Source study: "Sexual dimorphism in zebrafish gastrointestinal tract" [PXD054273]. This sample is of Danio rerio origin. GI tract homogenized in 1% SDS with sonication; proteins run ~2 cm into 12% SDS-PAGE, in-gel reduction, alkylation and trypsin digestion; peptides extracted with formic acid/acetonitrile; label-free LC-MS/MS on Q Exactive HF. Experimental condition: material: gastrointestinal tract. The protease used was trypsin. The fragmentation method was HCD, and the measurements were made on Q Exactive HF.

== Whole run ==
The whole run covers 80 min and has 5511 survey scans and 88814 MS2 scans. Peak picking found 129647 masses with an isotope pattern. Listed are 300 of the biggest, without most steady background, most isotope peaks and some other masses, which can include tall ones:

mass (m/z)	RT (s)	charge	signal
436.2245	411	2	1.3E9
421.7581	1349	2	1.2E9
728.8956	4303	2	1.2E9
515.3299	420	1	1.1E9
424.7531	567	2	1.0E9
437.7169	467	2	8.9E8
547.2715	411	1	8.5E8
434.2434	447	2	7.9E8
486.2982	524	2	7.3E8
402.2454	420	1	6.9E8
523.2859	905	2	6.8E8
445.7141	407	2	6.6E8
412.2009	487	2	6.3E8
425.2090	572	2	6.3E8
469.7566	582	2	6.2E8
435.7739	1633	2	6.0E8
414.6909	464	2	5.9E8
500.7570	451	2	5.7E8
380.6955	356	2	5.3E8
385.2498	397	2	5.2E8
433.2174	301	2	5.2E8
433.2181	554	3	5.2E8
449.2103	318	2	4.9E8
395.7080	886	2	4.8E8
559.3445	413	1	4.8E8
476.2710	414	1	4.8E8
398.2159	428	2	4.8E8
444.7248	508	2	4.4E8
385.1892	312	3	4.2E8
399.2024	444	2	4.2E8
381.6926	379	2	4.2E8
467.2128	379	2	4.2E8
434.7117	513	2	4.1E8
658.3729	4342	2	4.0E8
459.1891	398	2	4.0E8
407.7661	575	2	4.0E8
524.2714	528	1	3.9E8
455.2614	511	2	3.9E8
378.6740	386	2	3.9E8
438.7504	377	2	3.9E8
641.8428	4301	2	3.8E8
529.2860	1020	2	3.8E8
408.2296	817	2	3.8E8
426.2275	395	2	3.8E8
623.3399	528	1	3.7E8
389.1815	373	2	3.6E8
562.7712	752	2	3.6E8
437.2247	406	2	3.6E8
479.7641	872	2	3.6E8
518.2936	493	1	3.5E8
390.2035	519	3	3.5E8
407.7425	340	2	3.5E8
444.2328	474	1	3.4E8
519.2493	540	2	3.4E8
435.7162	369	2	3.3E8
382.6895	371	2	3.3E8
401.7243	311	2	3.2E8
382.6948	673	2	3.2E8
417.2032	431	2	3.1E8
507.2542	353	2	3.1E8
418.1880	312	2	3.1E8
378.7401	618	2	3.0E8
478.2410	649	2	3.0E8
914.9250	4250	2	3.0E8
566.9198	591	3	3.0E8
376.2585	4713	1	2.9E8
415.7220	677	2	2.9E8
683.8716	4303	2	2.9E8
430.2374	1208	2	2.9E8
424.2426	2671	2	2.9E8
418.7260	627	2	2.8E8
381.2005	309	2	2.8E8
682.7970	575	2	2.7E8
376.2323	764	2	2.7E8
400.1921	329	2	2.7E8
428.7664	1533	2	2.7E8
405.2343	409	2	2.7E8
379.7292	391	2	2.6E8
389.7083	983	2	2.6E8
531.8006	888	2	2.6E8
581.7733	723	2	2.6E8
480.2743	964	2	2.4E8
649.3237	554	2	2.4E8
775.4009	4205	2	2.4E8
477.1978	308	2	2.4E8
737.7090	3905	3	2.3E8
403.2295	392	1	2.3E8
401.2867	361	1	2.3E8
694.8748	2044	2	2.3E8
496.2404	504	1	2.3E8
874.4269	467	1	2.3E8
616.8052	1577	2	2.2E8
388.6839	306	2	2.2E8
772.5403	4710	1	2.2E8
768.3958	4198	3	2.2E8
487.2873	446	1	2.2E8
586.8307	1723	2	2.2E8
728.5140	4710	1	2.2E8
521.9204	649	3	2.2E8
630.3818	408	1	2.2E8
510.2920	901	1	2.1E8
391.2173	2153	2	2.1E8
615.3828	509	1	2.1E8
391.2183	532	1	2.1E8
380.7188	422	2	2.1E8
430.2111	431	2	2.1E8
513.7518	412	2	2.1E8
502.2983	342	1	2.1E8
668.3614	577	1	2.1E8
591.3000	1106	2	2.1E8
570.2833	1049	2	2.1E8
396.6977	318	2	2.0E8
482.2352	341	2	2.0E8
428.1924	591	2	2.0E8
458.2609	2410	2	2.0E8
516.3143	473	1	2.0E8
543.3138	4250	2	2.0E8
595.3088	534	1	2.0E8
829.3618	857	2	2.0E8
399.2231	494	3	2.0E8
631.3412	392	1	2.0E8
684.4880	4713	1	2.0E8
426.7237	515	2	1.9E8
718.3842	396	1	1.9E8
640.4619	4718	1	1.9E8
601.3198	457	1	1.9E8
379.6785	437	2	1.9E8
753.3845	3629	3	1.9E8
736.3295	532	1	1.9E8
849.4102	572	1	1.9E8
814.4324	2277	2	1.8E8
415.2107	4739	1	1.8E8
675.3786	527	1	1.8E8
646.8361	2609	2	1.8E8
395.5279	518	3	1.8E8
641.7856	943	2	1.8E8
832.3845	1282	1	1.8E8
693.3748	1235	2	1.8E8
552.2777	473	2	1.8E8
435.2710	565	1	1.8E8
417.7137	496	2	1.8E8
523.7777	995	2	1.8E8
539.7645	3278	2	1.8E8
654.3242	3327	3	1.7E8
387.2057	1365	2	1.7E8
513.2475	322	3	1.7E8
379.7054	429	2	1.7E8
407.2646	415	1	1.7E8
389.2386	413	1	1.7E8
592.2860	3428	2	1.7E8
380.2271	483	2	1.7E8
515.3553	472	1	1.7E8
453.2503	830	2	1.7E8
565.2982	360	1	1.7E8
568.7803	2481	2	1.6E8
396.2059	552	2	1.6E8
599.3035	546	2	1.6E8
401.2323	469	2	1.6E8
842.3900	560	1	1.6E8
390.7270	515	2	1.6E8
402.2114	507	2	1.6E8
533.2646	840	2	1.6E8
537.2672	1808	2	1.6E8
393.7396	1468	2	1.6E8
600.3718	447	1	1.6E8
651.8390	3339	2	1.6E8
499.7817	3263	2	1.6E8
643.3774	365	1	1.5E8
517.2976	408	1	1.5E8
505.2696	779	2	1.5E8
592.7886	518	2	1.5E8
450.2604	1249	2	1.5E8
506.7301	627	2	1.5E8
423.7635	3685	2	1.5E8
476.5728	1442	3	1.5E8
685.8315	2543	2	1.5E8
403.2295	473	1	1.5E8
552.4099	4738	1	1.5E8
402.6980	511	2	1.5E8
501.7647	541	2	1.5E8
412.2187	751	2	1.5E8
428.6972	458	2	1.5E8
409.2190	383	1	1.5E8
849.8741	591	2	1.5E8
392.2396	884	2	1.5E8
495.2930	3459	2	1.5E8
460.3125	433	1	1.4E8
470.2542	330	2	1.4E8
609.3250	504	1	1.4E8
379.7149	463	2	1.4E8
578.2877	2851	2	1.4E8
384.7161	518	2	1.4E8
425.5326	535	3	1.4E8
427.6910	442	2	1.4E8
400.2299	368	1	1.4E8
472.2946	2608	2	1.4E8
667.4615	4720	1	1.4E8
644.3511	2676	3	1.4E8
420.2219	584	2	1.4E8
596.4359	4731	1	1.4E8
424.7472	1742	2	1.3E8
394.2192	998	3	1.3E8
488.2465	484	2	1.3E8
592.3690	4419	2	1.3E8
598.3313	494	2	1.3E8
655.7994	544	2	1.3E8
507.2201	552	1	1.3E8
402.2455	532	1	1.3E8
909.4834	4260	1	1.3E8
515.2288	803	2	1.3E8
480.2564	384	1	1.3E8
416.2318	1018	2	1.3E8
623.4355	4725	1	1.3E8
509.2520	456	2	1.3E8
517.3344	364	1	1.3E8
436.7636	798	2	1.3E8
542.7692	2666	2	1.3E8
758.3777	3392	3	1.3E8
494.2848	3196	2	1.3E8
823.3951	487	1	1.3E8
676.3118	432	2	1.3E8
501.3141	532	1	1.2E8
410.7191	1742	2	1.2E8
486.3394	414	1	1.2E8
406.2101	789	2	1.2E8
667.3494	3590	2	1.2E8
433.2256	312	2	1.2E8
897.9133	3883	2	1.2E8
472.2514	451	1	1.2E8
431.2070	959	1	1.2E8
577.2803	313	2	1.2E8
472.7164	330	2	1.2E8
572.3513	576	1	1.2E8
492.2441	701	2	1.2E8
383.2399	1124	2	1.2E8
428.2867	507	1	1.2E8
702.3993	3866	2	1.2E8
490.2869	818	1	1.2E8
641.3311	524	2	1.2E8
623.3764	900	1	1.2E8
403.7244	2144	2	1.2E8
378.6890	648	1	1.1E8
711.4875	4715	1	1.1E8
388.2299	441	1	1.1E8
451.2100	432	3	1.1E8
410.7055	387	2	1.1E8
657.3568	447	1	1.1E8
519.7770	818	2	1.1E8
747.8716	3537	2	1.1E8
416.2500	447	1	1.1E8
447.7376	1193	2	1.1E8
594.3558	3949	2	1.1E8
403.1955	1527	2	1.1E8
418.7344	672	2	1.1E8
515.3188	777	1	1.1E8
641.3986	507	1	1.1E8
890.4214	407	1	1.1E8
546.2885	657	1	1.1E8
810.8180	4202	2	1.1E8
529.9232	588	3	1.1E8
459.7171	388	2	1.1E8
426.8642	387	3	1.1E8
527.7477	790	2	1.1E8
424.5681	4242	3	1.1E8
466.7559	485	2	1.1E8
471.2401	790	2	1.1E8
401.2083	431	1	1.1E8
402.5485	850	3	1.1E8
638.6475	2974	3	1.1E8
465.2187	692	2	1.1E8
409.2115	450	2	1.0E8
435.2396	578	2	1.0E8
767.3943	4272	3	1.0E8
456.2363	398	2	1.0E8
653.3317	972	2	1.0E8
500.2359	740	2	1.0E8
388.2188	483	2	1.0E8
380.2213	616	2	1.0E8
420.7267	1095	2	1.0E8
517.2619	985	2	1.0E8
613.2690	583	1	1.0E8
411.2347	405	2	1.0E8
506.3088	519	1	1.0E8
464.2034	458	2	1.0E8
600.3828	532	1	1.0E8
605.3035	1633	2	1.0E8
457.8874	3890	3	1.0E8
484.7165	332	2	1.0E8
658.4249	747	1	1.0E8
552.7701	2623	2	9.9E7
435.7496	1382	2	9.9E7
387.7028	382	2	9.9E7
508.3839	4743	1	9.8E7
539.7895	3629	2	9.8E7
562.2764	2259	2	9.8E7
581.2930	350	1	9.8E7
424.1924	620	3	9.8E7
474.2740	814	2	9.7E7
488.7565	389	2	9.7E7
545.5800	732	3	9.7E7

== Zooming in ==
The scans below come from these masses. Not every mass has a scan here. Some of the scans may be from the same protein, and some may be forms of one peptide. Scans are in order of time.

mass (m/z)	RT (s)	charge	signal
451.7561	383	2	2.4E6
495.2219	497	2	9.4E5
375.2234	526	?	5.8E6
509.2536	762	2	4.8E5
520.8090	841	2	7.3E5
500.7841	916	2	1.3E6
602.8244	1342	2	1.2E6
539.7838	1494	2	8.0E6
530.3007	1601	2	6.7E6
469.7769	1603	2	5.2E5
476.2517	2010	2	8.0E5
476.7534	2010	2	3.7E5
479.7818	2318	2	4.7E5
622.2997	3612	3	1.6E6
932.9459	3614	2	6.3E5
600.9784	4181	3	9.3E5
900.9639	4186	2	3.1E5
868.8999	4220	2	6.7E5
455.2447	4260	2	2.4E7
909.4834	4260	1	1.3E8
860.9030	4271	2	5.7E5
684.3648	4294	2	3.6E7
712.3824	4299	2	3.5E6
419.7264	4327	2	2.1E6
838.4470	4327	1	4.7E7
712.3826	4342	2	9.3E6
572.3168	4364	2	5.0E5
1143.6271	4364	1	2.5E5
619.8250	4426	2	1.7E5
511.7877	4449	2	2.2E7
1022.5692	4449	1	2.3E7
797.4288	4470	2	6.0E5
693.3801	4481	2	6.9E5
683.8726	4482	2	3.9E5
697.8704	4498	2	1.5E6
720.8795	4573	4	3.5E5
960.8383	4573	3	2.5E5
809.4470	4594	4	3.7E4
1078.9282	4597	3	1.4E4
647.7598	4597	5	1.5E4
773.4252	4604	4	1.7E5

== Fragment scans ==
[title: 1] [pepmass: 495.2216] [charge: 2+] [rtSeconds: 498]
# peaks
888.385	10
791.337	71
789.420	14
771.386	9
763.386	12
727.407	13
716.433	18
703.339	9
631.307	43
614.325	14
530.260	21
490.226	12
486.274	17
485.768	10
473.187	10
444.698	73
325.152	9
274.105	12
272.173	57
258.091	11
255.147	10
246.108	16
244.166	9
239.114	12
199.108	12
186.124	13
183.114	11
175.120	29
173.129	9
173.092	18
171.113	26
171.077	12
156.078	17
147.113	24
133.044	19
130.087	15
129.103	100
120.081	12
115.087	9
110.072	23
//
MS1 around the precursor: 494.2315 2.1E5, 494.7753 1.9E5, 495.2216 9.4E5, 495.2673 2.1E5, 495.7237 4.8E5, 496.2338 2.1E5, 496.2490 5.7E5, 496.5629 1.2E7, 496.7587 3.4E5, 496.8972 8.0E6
Rank 1: TPC[Carbamidomethyl]TEEPR, 0.99
Fragment matches:
mz,ion
175.120,y1
272.173,y2
530.260,y4
631.307,y5
791.337,y6
888.385,y7
444.698,y7^2
199.108,b2
255.147,y2-NH3
171.113,a2
258.091,int(PC[Carbamidomethyl])
133.044,Imm-C(cam)

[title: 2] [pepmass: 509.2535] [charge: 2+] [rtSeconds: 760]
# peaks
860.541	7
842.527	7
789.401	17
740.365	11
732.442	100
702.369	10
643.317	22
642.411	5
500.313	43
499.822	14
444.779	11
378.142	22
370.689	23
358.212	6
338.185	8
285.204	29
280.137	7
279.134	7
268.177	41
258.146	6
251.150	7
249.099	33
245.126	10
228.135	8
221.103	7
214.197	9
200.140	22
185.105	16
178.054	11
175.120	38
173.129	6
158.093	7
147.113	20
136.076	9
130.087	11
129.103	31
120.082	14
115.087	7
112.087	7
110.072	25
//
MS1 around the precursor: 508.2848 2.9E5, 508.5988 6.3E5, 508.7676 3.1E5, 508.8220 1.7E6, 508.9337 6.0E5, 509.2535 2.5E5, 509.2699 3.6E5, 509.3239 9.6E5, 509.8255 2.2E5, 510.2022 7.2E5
Rank 1: HENTLFEK, 0.45
Fragment matches:
mz,ion
147.113,y1
129.103,y1-H2O
130.087,y1-NH3
258.146,y2-H2O
249.099,b2-H2O
110.072,Imm-H
120.082,Imm-F

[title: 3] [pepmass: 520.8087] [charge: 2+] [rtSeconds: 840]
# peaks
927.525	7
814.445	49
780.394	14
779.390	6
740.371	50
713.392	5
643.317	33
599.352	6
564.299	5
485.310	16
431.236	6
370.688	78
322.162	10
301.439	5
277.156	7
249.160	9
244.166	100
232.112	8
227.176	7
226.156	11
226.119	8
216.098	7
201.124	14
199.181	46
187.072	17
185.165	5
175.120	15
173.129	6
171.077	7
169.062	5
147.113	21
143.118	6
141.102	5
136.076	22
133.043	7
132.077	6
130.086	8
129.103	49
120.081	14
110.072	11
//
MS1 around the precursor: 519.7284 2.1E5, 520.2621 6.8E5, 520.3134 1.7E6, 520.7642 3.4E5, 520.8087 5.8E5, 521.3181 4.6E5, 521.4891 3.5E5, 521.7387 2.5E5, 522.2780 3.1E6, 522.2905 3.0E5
Rank 1: IITNNPQIK, 0.99
Fragment matches:
mz,ion
147.113,y1
485.310,y4
599.352,y5
713.392,y6
814.445,y7
927.525,y8
227.176,b2
129.103,y1-H2O
130.086,y1-NH3
199.181,a2

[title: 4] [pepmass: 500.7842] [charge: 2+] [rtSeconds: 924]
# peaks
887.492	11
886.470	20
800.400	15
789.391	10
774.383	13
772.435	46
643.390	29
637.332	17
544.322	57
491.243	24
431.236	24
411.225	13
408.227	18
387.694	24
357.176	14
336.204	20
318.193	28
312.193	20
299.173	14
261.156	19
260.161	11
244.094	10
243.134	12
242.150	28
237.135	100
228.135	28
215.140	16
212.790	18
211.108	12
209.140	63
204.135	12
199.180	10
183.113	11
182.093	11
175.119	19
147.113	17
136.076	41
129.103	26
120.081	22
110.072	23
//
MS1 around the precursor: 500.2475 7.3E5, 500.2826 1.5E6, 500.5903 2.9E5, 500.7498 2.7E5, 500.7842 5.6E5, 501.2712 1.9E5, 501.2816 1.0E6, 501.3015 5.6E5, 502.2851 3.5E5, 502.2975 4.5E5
Rank 1: LNEVLQQR at M+1, 0.99
Fragment matches:
mz,ion
175.119,y1
431.236,y3
544.322,y4
643.390,y5
772.435,y6
886.470,y7
228.135,b2
357.176,b3
211.108,b2-NH3

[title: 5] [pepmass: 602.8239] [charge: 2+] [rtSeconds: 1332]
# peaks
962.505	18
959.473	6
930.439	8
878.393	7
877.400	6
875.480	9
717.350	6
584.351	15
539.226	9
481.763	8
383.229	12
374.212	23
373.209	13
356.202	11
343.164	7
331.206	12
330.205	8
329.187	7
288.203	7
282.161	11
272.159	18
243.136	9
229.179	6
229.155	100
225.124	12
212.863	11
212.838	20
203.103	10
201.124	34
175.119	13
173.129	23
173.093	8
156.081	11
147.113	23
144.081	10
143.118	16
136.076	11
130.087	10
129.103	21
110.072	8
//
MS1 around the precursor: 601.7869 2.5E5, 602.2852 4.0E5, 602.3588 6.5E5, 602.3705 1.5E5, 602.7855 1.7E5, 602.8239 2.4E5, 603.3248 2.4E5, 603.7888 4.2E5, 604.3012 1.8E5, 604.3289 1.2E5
Rank 1: [Acetyl]-SLSDTDKAVVK, 0.99
Fragment matches:
mz,ion
147.113,y1
330.205,y6^2
875.480,y8
962.505,y9
481.763,y9^2
243.136,b2
959.473,b9
129.103,y1-H2O
130.087,y1-NH3
229.155,y2-NH3
225.124,b2-H2O

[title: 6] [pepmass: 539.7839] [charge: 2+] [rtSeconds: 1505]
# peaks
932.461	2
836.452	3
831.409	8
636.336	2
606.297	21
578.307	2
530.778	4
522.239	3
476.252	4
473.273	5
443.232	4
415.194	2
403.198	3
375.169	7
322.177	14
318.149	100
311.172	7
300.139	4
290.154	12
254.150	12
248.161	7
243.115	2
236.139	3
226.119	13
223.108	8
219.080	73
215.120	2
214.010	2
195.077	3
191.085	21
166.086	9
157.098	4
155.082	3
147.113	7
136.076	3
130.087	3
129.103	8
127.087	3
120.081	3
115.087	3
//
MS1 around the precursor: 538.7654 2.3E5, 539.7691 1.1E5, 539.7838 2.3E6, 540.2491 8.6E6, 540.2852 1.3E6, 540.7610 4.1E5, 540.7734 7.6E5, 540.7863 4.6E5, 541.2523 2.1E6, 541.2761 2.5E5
Rank 1: no reliable match

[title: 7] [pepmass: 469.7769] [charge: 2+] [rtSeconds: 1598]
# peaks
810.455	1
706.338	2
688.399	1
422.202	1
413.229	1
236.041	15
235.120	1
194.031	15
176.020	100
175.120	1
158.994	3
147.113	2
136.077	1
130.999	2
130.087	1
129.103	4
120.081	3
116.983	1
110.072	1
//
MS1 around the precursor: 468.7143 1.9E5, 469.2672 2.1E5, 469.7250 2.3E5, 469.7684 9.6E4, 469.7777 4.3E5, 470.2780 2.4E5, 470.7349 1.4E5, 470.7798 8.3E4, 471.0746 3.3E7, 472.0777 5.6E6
Rank 1: KFQFLQK, 0.90
Fragment matches:
mz,ion
147.113,y1
810.455,y6
129.103,y1-H2O
130.087,y1-NH3
120.081,Imm-F

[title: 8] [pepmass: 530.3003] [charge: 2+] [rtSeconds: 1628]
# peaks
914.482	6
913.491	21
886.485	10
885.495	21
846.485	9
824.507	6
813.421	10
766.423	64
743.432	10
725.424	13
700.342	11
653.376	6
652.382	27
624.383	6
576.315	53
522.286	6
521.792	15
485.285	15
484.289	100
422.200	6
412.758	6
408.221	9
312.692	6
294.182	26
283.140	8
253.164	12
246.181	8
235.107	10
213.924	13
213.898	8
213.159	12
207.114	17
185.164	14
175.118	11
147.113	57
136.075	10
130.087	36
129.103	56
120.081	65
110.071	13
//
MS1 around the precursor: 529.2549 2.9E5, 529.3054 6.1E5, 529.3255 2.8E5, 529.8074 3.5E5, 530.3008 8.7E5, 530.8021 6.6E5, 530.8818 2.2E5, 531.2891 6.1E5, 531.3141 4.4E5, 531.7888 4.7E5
Rank 1: LRVDPANFK, 0.99
Fragment matches:
mz,ion
147.113,y1
294.182,y2
408.221,y3
576.315,y5
484.289,b4
652.382,b6
766.423,b7
913.491,b8
129.103,y1-H2O
130.087,y1-NH3
253.164,b2-NH3
624.383,a6
885.495,a8
521.792,precursor-NH3^2
283.140,int(PAN)
120.081,Imm-F

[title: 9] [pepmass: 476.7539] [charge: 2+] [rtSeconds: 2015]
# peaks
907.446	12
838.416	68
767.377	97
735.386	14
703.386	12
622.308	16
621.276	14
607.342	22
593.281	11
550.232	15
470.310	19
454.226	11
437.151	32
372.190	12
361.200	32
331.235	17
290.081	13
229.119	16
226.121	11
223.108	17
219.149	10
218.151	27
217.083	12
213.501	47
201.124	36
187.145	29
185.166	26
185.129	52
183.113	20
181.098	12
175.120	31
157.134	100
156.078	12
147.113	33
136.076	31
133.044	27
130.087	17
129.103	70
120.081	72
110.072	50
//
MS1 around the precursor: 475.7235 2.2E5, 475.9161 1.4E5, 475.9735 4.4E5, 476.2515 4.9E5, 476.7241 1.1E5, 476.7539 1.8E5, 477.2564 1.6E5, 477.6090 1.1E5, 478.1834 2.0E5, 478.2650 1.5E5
Rank 1: LAC[Carbamidomethyl]EFLAK at M+1, 0.99
Fragment matches:
mz,ion
147.113,y1
218.151,y2
331.235,y3
607.342,y5
767.377,y6
838.416,y7
185.129,b2
621.276,b5
129.103,y1-H2O
130.087,y1-NH3
201.124,y2-NH3
157.134,a2
593.281,a5
290.081,int(C[Carbamidomethyl]E)
437.151,int(C[Carbamidomethyl]EF)
550.232,int(C[Carbamidomethyl]EFL)
120.081,Imm-F
133.044,Imm-C(cam)

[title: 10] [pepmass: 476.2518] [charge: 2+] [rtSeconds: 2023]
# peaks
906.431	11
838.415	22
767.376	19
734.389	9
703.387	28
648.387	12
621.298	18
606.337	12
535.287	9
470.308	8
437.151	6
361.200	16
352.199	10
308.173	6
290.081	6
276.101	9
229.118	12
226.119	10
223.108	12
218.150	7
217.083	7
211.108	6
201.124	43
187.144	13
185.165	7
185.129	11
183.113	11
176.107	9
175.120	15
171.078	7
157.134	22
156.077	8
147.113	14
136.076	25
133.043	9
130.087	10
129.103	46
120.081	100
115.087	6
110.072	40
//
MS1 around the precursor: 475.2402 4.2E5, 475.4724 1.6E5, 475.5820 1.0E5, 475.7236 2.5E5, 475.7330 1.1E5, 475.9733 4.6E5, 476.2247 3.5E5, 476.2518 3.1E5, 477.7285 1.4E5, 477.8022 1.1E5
Rank 1: LAC[Carbamidomethyl]EFLAK, 0.98
Fragment matches:
mz,ion
147.113,y1
218.150,y2
767.376,y6
838.415,y7
185.129,b2
129.103,y1-H2O
130.087,y1-NH3
201.124,y2-NH3
157.134,a2
437.151,int(C[Carbamidomethyl]EF)
120.081,Imm-F
133.043,Imm-C(cam)

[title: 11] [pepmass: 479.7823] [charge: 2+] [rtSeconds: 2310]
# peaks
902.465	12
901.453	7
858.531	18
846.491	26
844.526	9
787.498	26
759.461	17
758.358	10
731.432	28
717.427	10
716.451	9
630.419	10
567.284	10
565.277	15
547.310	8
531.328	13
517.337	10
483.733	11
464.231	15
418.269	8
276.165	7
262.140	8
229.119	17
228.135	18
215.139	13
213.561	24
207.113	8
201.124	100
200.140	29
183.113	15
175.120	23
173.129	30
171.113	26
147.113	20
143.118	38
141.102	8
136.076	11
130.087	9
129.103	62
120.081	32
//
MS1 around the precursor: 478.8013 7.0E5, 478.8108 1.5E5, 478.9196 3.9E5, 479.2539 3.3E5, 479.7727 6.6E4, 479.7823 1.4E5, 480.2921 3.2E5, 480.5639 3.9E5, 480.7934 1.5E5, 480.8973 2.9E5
Rank 1: NLALALSEK, 0.80
Fragment matches:
mz,ion
147.113,y1
547.310,y5
731.432,y7
228.135,b2
129.103,y1-H2O
130.087,y1-NH3
200.140,a2

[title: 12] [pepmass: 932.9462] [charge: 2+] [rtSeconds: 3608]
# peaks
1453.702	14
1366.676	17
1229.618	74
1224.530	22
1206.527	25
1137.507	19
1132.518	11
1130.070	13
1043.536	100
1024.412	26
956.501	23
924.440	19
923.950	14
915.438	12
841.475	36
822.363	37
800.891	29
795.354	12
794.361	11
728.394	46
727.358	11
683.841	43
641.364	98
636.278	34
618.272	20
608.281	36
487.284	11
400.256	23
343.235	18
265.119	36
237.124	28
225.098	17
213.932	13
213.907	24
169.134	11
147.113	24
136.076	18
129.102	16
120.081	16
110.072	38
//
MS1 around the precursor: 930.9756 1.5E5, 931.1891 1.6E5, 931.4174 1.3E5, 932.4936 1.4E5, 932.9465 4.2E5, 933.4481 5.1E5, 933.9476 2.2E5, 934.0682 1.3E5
Rank 1: TYFSHWSDLSPGSGPVK, 0.99
Fragment matches:
mz,ion
147.113,y1
343.235,y3
400.256,y4
487.284,y5
641.364,y7
728.394,y8
841.475,y9
956.501,y10
1043.536,y11
1229.618,y12
1366.676,y13
683.841,y13^2
1453.702,y14
727.358,y14^2
800.891,y15^2
265.119,b2
636.278,b5
822.363,b6
1024.412,b8
1137.507,b9
1224.530,b10
129.102,y1-H2O
618.272,b5-H2O
1206.527,b10-H2O
237.124,a2
608.281,a5
794.361,a6
923.950,precursor-H2O^2
924.440,precursor-NH3^2
225.098,int(SH)
110.072,Imm-H
120.081,Imm-F
136.076,Imm-Y

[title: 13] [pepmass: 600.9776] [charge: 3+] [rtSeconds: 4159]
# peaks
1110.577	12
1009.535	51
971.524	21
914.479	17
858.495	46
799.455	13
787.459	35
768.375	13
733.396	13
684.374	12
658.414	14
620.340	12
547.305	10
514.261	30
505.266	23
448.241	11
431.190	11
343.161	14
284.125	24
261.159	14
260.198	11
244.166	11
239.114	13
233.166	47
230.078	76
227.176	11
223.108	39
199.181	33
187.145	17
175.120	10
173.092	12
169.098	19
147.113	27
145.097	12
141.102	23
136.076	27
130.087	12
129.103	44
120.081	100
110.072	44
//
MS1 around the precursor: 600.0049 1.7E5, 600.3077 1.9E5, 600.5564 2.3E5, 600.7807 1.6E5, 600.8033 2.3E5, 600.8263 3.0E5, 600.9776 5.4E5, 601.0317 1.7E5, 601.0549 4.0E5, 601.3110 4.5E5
Rank 1: LFPADFTPEVHVSVDK, 0.90
Fragment matches:
mz,ion
147.113,y1
448.241,y4
547.305,y5
684.374,y6
1009.535,y9
505.266,y9^2
1110.577,y10
514.261,y14^3
261.159,b2
129.103,y1-H2O
130.087,y1-NH3
233.166,a2
284.125,int(PAD)
431.190,int(FPAD)
110.072,Imm-H
120.081,Imm-F

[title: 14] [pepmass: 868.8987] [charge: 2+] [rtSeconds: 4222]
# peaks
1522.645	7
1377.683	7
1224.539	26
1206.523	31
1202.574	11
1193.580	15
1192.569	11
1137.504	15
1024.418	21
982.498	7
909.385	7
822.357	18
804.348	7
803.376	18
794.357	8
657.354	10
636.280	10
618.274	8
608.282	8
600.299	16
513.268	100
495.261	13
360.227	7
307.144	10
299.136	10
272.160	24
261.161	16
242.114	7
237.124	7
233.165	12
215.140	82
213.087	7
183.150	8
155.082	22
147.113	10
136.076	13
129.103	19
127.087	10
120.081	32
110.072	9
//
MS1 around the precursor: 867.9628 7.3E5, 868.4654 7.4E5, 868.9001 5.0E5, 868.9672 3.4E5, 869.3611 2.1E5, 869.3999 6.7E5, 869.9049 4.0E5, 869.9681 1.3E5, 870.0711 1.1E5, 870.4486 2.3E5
Compared with scan 12, this peptide measures about 128.10 Da lighter. The peaks in common include scan 12's b5, b6, b8, b9 and b10. Moved by the same mass: scan 12's y3 to 215.140 (y2 here), y4 to 272.160 (y3 here), y7 to 513.268 (y6 here), y8 to 600.299 (y7 here).
Rank 1: TYFSHWSDLSPGSGPV, 0.99
Fragment matches:
mz,ion
215.140,y2
272.160,y3
513.268,y6
600.299,y7
636.280,b5
822.357,b6
909.385,b7
1024.418,b8
1137.504,b9
1224.539,b10
1522.645,b14
495.261,y6-H2O
618.274,b5-H2O
804.348,b6-H2O
1206.523,b10-H2O
237.124,a2
608.282,a5
127.087,int(PG-CO)
155.082,int(PG)
242.114,int(SPG)
299.136,int(PGSG)
110.072,Imm-H
120.081,Imm-F
136.076,Imm-Y

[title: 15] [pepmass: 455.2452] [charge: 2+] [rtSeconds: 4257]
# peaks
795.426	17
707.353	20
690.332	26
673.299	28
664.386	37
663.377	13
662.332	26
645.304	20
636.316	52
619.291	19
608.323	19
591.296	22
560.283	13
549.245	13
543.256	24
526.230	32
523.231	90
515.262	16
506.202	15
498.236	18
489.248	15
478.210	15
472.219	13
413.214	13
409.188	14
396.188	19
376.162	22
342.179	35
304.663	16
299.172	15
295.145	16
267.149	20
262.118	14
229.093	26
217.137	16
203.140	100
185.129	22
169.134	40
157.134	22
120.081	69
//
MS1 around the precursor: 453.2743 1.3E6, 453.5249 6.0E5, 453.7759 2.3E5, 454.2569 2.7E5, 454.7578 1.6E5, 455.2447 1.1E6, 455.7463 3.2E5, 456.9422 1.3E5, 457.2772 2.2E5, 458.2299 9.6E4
Rank 1: FFNNLALA, 0.98
Fragment matches:
mz,ion
203.140,y2
295.145,b2
409.188,b3
523.231,b4
636.316,b5
707.353,b6
185.129,y2-H2O
506.202,b4-NH3
619.291,b5-NH3
690.332,b6-NH3
267.149,a2
608.323,a5
229.093,int(NN)
262.118,int(FN)
299.172,int(NLA)
342.179,int(NNL)
376.162,int(FNN)
413.214,int(NNLA)
489.248,int(FNNL)
120.081,Imm-F

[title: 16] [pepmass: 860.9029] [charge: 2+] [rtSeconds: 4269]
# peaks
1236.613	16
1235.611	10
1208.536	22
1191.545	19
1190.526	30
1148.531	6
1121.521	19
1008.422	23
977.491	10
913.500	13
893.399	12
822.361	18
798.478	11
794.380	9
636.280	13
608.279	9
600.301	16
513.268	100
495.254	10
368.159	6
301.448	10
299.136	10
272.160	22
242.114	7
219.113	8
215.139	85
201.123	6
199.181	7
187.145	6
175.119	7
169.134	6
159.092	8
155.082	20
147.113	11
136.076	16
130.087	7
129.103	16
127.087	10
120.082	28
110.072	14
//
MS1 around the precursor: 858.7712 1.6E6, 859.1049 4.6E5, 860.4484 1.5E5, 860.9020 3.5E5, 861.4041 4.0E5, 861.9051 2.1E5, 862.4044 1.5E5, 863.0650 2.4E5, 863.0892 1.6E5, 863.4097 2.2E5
Rank 1: TYFSHWADLSPGSGPV, 0.99
Fragment matches:
mz,ion
215.139,y2
272.160,y3
513.268,y6
600.301,y7
636.280,b5
822.361,b6
893.399,b7
1008.422,b8
1121.521,b9
1208.536,b10
495.254,y6-H2O
1190.526,b10-H2O
127.087,int(PG-CO)
155.082,int(PG)
201.123,int(LS)
242.114,int(SPG)
299.136,int(PGSG)
110.072,Imm-H
120.082,Imm-F
136.076,Imm-Y
159.092,Imm-W

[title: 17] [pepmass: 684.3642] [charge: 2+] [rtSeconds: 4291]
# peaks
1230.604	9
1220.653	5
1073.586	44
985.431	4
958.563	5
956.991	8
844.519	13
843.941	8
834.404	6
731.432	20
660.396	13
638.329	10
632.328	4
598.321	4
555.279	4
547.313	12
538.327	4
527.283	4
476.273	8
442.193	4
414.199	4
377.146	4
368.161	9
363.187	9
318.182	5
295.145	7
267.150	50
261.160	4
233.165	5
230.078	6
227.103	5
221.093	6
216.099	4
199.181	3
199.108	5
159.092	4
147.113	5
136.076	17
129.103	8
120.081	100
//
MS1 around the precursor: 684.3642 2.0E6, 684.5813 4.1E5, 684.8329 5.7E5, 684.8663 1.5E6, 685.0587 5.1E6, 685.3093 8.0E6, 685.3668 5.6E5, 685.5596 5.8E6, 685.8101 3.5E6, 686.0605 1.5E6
Rank 1: FFN[Deamidated]NLALALSEK, 0.95
Fragment matches:
mz,ion
147.113,y1
363.187,y3
476.273,y4
547.313,y5
660.396,y6
731.432,y7
844.519,y8
958.563,y9
1073.586,y10
1220.653,y11
295.145,b2
129.103,y1-H2O
267.150,a2
230.078,int(N[Deamidated]N)
377.146,int(FN[Deamidated]N)
414.199,int(N[Deamidated]NLA)
120.081,Imm-F

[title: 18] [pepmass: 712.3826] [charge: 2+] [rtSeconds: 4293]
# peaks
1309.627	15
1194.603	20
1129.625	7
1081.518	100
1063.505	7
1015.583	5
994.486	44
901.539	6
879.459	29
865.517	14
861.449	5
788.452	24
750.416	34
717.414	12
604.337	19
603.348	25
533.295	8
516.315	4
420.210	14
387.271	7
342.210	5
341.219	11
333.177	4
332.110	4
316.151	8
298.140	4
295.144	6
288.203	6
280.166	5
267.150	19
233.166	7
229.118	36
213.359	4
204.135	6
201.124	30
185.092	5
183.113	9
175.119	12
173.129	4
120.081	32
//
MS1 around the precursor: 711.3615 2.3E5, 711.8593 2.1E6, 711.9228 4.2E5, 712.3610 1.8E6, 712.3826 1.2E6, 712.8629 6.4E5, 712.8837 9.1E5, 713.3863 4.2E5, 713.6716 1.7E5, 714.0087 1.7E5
Rank 1: FFNNLALALSEK[Carbamidomethyl], 0.55; FFNNLALALSE[Carbamidomethyl]K, 0.20
Positional isomers that this scan does not fully resolve.
Fragment matches, assuming the first:
mz,ion
204.135,y1
333.177,y2
420.210,y3
533.295,y4
604.337,y5
717.414,y6
788.452,y7
901.539,y8
1015.583,y9
1129.625,y10
295.144,b2
316.151,y2-NH3
267.150,a2
120.081,Imm-F

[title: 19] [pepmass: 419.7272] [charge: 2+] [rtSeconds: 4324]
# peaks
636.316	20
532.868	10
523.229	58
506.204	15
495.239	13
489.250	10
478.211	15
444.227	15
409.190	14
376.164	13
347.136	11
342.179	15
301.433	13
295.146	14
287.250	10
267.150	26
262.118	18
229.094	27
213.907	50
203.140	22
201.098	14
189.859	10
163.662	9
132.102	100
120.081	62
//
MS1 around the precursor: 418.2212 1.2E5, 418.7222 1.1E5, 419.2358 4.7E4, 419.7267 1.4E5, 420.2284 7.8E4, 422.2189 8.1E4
Compared with scan 15, this peptide measures about 71.04 Da lighter. Shared peaks include that scan's b2, b3, b4 and b5. Shifted by that mass: scan 15's y2 to 132.102 (y1 here).
Rank 1: FFNNLAL, 0.98
Fragment matches:
mz,ion
132.102,y1
203.140,y2
295.146,b2
409.190,b3
523.229,b4
636.316,b5
506.204,b4-NH3
267.150,a2
495.239,a4
201.098,int(NN-CO)
229.094,int(NN)
262.118,int(FN)
342.179,int(NNL)
376.164,int(FNN)
489.250,int(FNNL)
120.081,Imm-F

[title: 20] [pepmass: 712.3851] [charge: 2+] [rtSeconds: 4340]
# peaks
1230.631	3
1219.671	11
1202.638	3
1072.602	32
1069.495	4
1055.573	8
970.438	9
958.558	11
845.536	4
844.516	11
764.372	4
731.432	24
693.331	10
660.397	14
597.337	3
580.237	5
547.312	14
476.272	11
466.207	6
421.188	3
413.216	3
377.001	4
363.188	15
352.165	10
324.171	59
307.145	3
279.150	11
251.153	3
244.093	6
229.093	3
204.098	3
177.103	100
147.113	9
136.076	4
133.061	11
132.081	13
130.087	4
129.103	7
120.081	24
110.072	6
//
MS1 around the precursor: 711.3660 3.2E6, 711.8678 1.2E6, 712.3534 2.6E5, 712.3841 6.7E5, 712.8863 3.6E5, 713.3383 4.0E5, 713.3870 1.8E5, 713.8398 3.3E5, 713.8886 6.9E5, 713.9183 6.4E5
Against scan 17, this peptide measures about 56.04 Da heavier. The peaks in common include that scan's y1, y3, y4, y5, y6, y7, y8 and y9.
Rank 1: [Carbamidomethyl]-FFNNLALALSEK, 0.85
Fragment matches:
mz,ion
147.113,y1
363.188,y3
476.272,y4
547.312,y5
660.397,y6
731.432,y7
844.516,y8
958.558,y9
1072.602,y10
1219.671,y11
352.165,b2
466.207,b3
693.331,b5
764.372,b6
129.103,y1-H2O
130.087,y1-NH3
1055.573,y10-NH3
1202.638,y11-NH3
177.103,a1
324.171,a2
229.093,int(NN)
413.216,int(NNLA)
120.081,Imm-F

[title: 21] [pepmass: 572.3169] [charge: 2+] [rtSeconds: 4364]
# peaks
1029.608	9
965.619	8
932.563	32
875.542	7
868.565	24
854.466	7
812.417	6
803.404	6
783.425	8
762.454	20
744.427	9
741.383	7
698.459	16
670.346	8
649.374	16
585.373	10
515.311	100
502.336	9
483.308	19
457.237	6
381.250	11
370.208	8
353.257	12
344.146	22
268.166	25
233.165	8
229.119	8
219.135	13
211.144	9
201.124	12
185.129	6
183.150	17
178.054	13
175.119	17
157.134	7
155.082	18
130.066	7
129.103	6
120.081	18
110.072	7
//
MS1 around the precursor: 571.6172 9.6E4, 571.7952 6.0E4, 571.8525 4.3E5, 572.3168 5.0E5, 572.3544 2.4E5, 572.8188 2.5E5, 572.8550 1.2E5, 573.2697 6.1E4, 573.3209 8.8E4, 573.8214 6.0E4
Rank 1: IDDLVGGLAALS, 0.90
Fragment matches:
mz,ion
219.135,y2
229.119,b2
344.146,b3
457.237,b4
670.346,b7
783.425,b8
854.466,b9
201.124,a2

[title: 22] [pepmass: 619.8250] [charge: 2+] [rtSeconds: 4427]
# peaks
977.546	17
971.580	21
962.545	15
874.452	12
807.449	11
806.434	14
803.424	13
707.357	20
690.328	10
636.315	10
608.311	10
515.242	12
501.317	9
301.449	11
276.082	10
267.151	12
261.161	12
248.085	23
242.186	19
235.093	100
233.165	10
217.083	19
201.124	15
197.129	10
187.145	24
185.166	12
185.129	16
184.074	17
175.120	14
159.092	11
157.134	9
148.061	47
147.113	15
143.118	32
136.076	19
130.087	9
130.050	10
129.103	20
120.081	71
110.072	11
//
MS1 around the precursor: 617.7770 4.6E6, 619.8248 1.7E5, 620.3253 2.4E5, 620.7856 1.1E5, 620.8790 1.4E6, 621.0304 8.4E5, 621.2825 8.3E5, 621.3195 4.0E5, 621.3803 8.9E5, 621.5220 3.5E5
Rank 1: FFNNLALALSE, 0.85
Fragment matches:
mz,ion
148.061,y1
235.093,y2
636.315,b5
707.357,b6
130.050,y1-H2O
217.083,y2-H2O
690.328,b6-NH3
803.424,b7-NH3
874.452,b8-NH3
267.151,a2
157.134,int(LA-CO)
185.129,int(LA)
201.124,int(LS)
120.081,Imm-F

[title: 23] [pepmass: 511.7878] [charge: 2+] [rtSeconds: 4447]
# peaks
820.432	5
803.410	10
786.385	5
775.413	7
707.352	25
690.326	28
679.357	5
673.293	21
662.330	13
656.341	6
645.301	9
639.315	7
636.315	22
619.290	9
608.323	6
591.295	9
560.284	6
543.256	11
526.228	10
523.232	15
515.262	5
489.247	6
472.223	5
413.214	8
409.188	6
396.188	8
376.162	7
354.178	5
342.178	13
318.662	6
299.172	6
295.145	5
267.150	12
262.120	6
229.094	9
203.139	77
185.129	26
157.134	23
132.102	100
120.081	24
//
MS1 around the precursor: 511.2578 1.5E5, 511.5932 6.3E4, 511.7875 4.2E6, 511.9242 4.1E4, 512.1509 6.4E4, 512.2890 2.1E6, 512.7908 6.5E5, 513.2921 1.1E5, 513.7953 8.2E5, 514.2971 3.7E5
Relative to scan 15, this peptide measures about 113.09 Da heavier. Shared peaks include scan 15's b2, b3, b4, b5 and b6.
Rank 1: FFNNLALAL, 0.99
Fragment matches:
mz,ion
132.102,y1
203.139,y2
295.145,b2
409.188,b3
523.232,b4
636.315,b5
707.352,b6
820.432,b7
185.129,y2-H2O
619.290,b5-NH3
690.326,b6-NH3
803.410,b7-NH3
267.150,a2
608.323,a5
679.357,a6
229.094,int(NN)
262.120,int(FN)
299.172,int(NLA)
342.178,int(NNL)
376.162,int(FNN)
413.214,int(NNLA)
489.247,int(FNNL)
120.081,Imm-F

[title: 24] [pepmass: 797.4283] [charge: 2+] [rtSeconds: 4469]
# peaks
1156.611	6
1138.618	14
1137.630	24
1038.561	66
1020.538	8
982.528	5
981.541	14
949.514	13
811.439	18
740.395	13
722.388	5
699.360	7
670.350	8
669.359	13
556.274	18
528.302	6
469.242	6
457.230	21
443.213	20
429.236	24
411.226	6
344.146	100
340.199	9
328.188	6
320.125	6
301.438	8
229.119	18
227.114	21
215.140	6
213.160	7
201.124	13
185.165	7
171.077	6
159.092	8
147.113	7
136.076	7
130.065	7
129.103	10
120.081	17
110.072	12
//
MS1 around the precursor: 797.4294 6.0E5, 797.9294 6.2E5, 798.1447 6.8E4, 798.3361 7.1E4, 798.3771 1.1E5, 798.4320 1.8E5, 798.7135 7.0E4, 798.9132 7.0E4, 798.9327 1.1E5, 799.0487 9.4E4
Against scan 21, this peptide measures about 450.22 Da heavier. Shared peaks include scan 21's b2, b3 and b4. Shifted by that mass: scan 21's y2 to 669.359 (y6 here).
Rank 1: IDDLVGGLAALSELHA, 0.99
Fragment matches:
mz,ion
227.114,y2
340.199,y3
469.242,y4
556.274,y5
669.359,y6
740.395,y7
811.439,y8
981.541,y10
1038.561,y11
1137.630,y12
229.119,b2
344.146,b3
457.230,b4
722.388,y7-H2O
201.124,a2
429.236,a4
185.165,int(LV-CO)
213.160,int(LV)
328.188,int(DLV)
443.213,int(DDLV)
110.072,Imm-H

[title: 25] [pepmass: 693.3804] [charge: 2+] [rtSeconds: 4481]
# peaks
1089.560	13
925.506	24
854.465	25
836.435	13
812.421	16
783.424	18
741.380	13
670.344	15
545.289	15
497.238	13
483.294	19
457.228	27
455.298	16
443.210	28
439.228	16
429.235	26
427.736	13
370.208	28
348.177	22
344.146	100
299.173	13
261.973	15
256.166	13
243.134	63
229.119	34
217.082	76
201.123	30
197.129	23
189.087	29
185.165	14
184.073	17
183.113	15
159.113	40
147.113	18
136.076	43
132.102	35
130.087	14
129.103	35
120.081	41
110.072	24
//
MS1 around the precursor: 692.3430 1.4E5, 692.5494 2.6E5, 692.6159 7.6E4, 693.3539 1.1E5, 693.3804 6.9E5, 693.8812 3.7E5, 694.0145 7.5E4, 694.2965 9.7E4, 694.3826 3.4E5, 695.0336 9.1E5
Against scan 24, the neutral mass is about 208.10 Da lighter. The peaks in common include that scan's b2, b3 and b4. Shifted by that mass: scan 24's y3 to 132.102 (y1 here), y5 to 348.177 (y3 here).
Rank 1: IDDLVGGLAALSEL, 0.99
Fragment matches:
mz,ion
132.102,y1
348.177,y3
229.119,b2
344.146,b3
457.228,b4
670.344,b7
783.424,b8
854.465,b9
925.506,b10
243.134,y2-H2O
201.123,a2
429.235,a4
256.166,int(LAA)
299.173,int(GGLA)

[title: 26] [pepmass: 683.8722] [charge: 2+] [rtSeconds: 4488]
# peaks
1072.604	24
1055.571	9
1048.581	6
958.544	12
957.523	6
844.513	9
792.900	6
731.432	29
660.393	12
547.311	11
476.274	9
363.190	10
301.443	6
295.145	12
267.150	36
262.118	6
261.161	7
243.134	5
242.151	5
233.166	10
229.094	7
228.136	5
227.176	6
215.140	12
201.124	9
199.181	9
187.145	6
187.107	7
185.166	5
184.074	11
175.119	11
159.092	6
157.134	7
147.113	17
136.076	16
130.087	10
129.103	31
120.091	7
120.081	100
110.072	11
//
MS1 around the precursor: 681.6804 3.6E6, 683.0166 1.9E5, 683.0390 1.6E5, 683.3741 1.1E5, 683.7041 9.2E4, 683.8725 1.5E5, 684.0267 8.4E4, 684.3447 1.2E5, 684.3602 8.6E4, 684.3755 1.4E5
Against scan 20, the neutral mass is about 57.03 Da lighter. The peaks in common include scan 20's y1, y3, y4, y5, y6, y7, y8 and y10. Moved by the same mass: that scan's b2 to 295.145.
Rank 1: FFNNLALALSEK, 0.99
Fragment matches:
mz,ion
147.113,y1
363.190,y3
476.274,y4
547.311,y5
660.393,y6
731.432,y7
844.513,y8
1072.604,y10
295.145,b2
129.103,y1-H2O
130.087,y1-NH3
1055.571,y10-NH3
267.150,a2
201.124,int(LS)
228.136,int(NL)
229.094,int(NN)
262.118,int(FN)
120.081,Imm-F

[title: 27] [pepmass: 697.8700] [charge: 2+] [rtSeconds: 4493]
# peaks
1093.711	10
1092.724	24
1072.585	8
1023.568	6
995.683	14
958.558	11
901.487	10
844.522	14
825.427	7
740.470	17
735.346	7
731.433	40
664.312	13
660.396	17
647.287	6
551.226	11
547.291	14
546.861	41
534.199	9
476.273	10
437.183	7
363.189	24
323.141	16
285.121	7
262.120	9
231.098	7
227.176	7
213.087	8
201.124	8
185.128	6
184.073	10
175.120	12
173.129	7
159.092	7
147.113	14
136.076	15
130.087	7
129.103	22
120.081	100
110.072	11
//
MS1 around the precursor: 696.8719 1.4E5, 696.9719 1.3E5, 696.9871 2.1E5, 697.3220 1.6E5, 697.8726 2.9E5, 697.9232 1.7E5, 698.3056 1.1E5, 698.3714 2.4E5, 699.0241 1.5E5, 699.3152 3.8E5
Relative to scan 26, the neutral mass is about 28.00 Da heavier. The peaks in common include scan 26's y1, y3, y4, y6, y7 and y8. Moved by the same mass: scan 26's b2 to 323.141.
Rank 1: [Formyl]-FFNNLALALSEK, 0.75
Fragment matches:
mz,ion
147.113,y1
363.189,y3
476.273,y4
660.396,y6
731.433,y7
844.522,y8
958.558,y9
323.141,b2
437.183,b3
551.226,b4
664.312,b5
735.346,b6
129.103,y1-H2O
130.087,y1-NH3
534.199,b4-NH3
647.287,b5-NH3
173.129,int(LS-CO)
185.128,int(LA)
201.124,int(LS)
262.120,int(FN)
120.081,Imm-F

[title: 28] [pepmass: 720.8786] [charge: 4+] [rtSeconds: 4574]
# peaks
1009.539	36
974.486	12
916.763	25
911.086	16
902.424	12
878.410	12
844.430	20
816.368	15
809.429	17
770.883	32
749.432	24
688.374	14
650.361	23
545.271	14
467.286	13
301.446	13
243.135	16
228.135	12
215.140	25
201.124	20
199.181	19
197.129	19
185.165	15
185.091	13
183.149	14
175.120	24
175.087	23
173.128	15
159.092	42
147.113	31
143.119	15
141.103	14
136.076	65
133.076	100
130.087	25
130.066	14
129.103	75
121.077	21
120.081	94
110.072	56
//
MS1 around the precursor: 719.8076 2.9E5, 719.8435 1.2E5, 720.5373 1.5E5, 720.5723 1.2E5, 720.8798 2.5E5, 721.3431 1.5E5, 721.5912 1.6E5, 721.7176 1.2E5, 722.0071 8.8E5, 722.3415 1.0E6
Rank 1: SHNVIVVIAM[Oxidation]LFPADFTPEVHVSVDK, 0.90
Fragment matches:
mz,ion
147.113,y1
1009.539,y9
770.883,y14^2
844.430,y15^2
974.486,y17^2
650.361,b6
749.432,b7
467.286,b9^2
129.103,y1-H2O
130.087,y1-NH3
110.072,Imm-H
120.081,Imm-F

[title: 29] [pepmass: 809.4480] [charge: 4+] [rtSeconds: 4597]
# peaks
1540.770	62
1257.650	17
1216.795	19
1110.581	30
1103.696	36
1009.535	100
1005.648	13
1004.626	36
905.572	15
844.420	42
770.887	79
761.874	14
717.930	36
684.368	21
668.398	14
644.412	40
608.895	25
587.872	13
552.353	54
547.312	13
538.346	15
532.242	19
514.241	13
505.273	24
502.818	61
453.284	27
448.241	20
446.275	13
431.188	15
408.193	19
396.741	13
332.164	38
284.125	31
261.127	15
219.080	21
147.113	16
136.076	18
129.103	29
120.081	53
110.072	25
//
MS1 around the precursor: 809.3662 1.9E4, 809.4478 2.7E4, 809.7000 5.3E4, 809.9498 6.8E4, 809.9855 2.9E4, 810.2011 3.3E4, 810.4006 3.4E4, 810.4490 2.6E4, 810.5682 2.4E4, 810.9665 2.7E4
Relative to scan 28, the neutral mass is about 354.28 Da heavier. Recurring here: scan 28's y1, y9, y14^2 and y15^2. Shifted by that mass, divided by the ion's charge: scan 28's b6 to 1004.626 (b9 here), b7 to 1103.696 (b10 here), b9^2 to 644.412 (b12^2 here).
Rank 1: KILSHNVIVVIAM[Oxidation]LFPADFTPEVHVSVDK, 0.99
Fragment matches:
mz,ion
147.113,y1
448.241,y4
547.312,y5
684.368,y6
1009.535,y9
505.273,y9^2
1110.581,y10
1257.650,y11
1540.770,y14
770.887,y14^2
844.420,y15^2
396.741,b7^2
453.284,b8^2
1004.626,b9
502.818,b9^2
1103.696,b10
552.353,b10^2
608.895,b11^2
644.412,b12^2
717.930,b13^2
129.103,y1-H2O
219.080,int(AM[Oxidation])
261.127,int(M[Oxidation]L)
284.125,int(PAD)
332.164,int(IAM[Oxidation])
408.193,int(M[Oxidation]LF)
532.242,int(PADFT)
110.072,Imm-H
120.081,Imm-F

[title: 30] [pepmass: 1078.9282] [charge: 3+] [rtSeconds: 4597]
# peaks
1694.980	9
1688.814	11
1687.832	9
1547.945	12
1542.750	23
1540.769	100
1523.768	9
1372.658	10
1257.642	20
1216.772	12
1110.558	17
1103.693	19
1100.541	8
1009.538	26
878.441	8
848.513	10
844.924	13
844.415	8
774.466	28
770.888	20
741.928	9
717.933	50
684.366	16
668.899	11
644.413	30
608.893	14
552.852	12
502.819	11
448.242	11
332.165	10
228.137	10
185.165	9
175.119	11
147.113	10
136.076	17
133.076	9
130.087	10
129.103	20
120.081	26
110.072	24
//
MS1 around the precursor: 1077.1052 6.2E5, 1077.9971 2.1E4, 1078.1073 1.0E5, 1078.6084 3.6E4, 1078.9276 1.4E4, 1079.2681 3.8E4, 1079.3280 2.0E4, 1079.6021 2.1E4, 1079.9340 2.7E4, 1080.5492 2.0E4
Same neutral mass as scan 29, in a different charge state and at about the same time. Recurring here: scan 29's y4, y6, y9, y10, y11, y14, y14^2 and y15^2.
Rank 1: KILSHNVIVVIAM[Oxidation]LFPADFTPEVHVSVDK, 0.99
Fragment matches:
mz,ion
147.113,y1
448.242,y4
684.366,y6
1009.538,y9
1110.558,y10
1257.642,y11
1372.658,y12
1540.769,y14
770.888,y14^2
1687.832,y15
844.415,y15^2
502.819,b9^2
1103.693,b10
1216.772,b11
608.893,b11^2
644.413,b12^2
717.933,b13^2
1547.945,b14
774.466,b14^2
1694.980,b15
129.103,y1-H2O
130.087,y1-NH3
1523.768,y14-NH3
332.165,int(IAM[Oxidation])
110.072,Imm-H
120.081,Imm-F
844.924,y15^2 13C

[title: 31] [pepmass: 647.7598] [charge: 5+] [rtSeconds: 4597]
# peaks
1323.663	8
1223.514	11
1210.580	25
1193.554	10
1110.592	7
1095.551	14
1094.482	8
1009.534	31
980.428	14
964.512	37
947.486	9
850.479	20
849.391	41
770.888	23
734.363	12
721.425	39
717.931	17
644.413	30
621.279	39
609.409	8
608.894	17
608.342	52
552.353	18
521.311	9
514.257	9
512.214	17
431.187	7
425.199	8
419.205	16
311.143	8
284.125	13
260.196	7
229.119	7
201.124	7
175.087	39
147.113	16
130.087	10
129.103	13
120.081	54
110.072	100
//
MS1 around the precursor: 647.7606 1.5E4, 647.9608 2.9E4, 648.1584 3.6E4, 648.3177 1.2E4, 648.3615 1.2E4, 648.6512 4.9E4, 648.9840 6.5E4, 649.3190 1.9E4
The same neutral mass as scan 30, in a different charge state and at about the same time. Recurring here: scan 30's b11^2, b12^2, b13^2, y1, y9 and y14^2.
Rank 1: KILSHNVIVVIAM[Oxidation]LFPADFTPEVHVSVDK, 0.90
Fragment matches:
mz,ion
147.113,y1
1009.534,y9
1110.592,y10
770.888,y14^2
514.257,y14^3
552.353,b10^2
608.894,b11^2
644.413,b12^2
717.931,b13^2
129.103,y1-H2O
130.087,y1-NH3
284.125,int(PAD)
110.072,Imm-H
120.081,Imm-F

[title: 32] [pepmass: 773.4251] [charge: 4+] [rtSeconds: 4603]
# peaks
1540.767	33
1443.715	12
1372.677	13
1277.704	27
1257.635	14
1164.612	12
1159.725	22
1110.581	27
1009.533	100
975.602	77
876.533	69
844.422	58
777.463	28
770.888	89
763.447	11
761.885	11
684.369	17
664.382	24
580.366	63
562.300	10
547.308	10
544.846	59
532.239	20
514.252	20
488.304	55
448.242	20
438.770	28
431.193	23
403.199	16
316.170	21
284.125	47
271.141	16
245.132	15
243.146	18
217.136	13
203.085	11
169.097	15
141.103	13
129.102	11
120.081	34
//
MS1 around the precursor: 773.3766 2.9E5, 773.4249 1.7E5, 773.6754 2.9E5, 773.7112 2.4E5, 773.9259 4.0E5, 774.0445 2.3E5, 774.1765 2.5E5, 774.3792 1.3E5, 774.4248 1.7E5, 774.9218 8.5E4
Compared with scan 13, this peptide measures about 1289.76 Da heavier. Recurring here: that scan's y4, y5, y6, y9 and y10.
Rank 1: ILSHNVIVVIAMLFPADFTPEVHVSVDK, 0.99
Fragment matches:
mz,ion
448.242,y4
547.308,y5
684.369,y6
1009.533,y9
1110.581,y10
1372.677,y12
1443.715,y13
1540.767,y14
770.888,y14^2
844.422,y15^2
664.382,b6
777.463,b7
876.533,b8
438.770,b8^2
975.602,b9
488.304,b9^2
544.846,b10^2
1159.725,b11
580.366,b11^2
129.102,y1-H2O
761.885,y14-H2O^2
141.103,int(PA-CO)
169.097,int(PA)
203.085,int(AM)
217.136,int(ML-CO)
245.132,int(ML)
284.125,int(PAD)
316.170,int(IAM)
431.193,int(FPAD)
532.239,int(PADFT)
562.300,int(PEVHV)
120.081,Imm-F

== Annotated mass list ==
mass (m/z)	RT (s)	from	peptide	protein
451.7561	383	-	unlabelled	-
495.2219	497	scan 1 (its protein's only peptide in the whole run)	TPC[Carbamidomethyl]TEEPR	zdhhc6 (rests on one peptide)
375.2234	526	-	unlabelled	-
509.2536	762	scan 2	HENTLFEK (only a guess)	Interferon-induced very large GTPase 1 (A0AC58J0N6), if the peptide is right
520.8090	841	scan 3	IITNNPQIK	Interferon-induced very large GTPase 1 (A0AC58J0N6)
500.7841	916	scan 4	LNEVLQQR at M+1	Interferon-induced very large GTPase 1 (A0AC58J0N6)
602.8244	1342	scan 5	[Acetyl]-SLSDTDKAVVK	hbaa1 (or a close relative)
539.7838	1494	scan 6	unlabelled	-
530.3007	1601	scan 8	LRVDPANFK	hbaa1 (or a close relative)
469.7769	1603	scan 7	KFQFLQK	ftsj3
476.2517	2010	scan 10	LAC[Carbamidomethyl]EFLAK	ftsj3
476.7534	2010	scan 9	LAC[Carbamidomethyl]EFLAK at M+1	ftsj3
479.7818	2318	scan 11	NLALALSEK (uncertain)	hbaa1 (or a close relative), if the peptide is right
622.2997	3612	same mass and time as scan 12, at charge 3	TYFSHWSDLSPGSGPVK	a variant or close relative of hbaa1
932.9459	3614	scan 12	TYFSHWSDLSPGSGPVK	a variant or close relative of hbaa1
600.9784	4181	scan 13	LFPADFTPEVHVSVDK	hbaa1 (or a close relative)
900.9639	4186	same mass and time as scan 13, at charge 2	LFPADFTPEVHVSVDK	hbaa1 (or a close relative)
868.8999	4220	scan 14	TYFSHWSDLSPGSGPV	a variant or close relative of hbaa1
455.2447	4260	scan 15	FFNNLALA	hbaa1 (or a close relative)
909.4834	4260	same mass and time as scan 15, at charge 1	FFNNLALA	hbaa1 (or a close relative)
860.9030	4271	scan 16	TYFSHWADLSPGSGPV	hbaa1 (or a close relative)
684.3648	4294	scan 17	FFN[Deamidated]NLALALSEK	hbaa1 (or a close relative)
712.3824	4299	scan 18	FFNNLALALSEK[Carbamidomethyl] (uncertain)	hbaa1 (or a close relative), if the peptide is right
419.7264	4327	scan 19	FFNNLAL	hbaa1 (or a close relative)
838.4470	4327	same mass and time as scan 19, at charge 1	FFNNLAL	hbaa1 (or a close relative)
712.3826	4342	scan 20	[Carbamidomethyl]-FFNNLALALSEK	hbaa1 (or a close relative)
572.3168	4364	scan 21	IDDLVGGLAALS	hbaa1 (or a close relative)
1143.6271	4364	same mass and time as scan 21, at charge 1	IDDLVGGLAALS	hbaa1 (or a close relative)
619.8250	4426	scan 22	FFNNLALALSE	hbaa1 (or a close relative)
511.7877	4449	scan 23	FFNNLALAL	hbaa1 (or a close relative)
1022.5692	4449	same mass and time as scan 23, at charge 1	FFNNLALAL	hbaa1 (or a close relative)
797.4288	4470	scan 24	IDDLVGGLAALSELHA	hbaa1 (or a close relative)
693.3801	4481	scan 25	IDDLVGGLAALSEL	hbaa1 (or a close relative)
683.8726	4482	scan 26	FFNNLALALSEK	hbaa1 (or a close relative)
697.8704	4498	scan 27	[Formyl]-FFNNLALALSEK (uncertain)	hbaa1 (or a close relative), if the peptide is right
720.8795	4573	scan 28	SHNVIVVIAM[Oxidation]LFPADFTPEVHVSVDK	hbaa1 (or a close relative)
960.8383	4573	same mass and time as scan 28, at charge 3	SHNVIVVIAM[Oxidation]LFPADFTPEVHVSVDK	hbaa1 (or a close relative)
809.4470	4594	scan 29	KILSHNVIVVIAM[Oxidation]LFPADFTPEVHVSVDK	hbaa1 (or a close relative)
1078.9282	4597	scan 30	KILSHNVIVVIAM[Oxidation]LFPADFTPEVHVSVDK	hbaa1 (or a close relative)
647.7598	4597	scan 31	KILSHNVIVVIAM[Oxidation]LFPADFTPEVHVSVDK	hbaa1 (or a close relative)
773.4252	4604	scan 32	ILSHNVIVVIAMLFPADFTPEVHVSVDK	hbaa1 (or a close relative)

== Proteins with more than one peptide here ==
- Scans 3 and 4: 2 peptides of Interferon-induced very large GTPase 1 (LOC137490039, A0AC58J0N6). These scans cover residues 1026-1033 and 1086-1094 of its 1614 residues. Scan 2 may belong here too.
- Scans 5, 8, 12, 13, 14, 15, 16, 17, 19, 20, 21, 22, 23, 24, 25, 26, 28, 29, 30, 31 and 32: 17 peptides of Hemoglobin subunit alpha (hbaa1, Q90487) or of its close relatives. Scans 11, 18 and 27 may belong here too.
- Scans 7, 9 and 10: 2 peptides of Pre-rRNA 2'-O-ribose RNA methyltransferase FTSJ3 isoform X1 (ftsj3, A0AC58IDS8). These scans cover residues 38-44 and 143-150 of its 856 residues.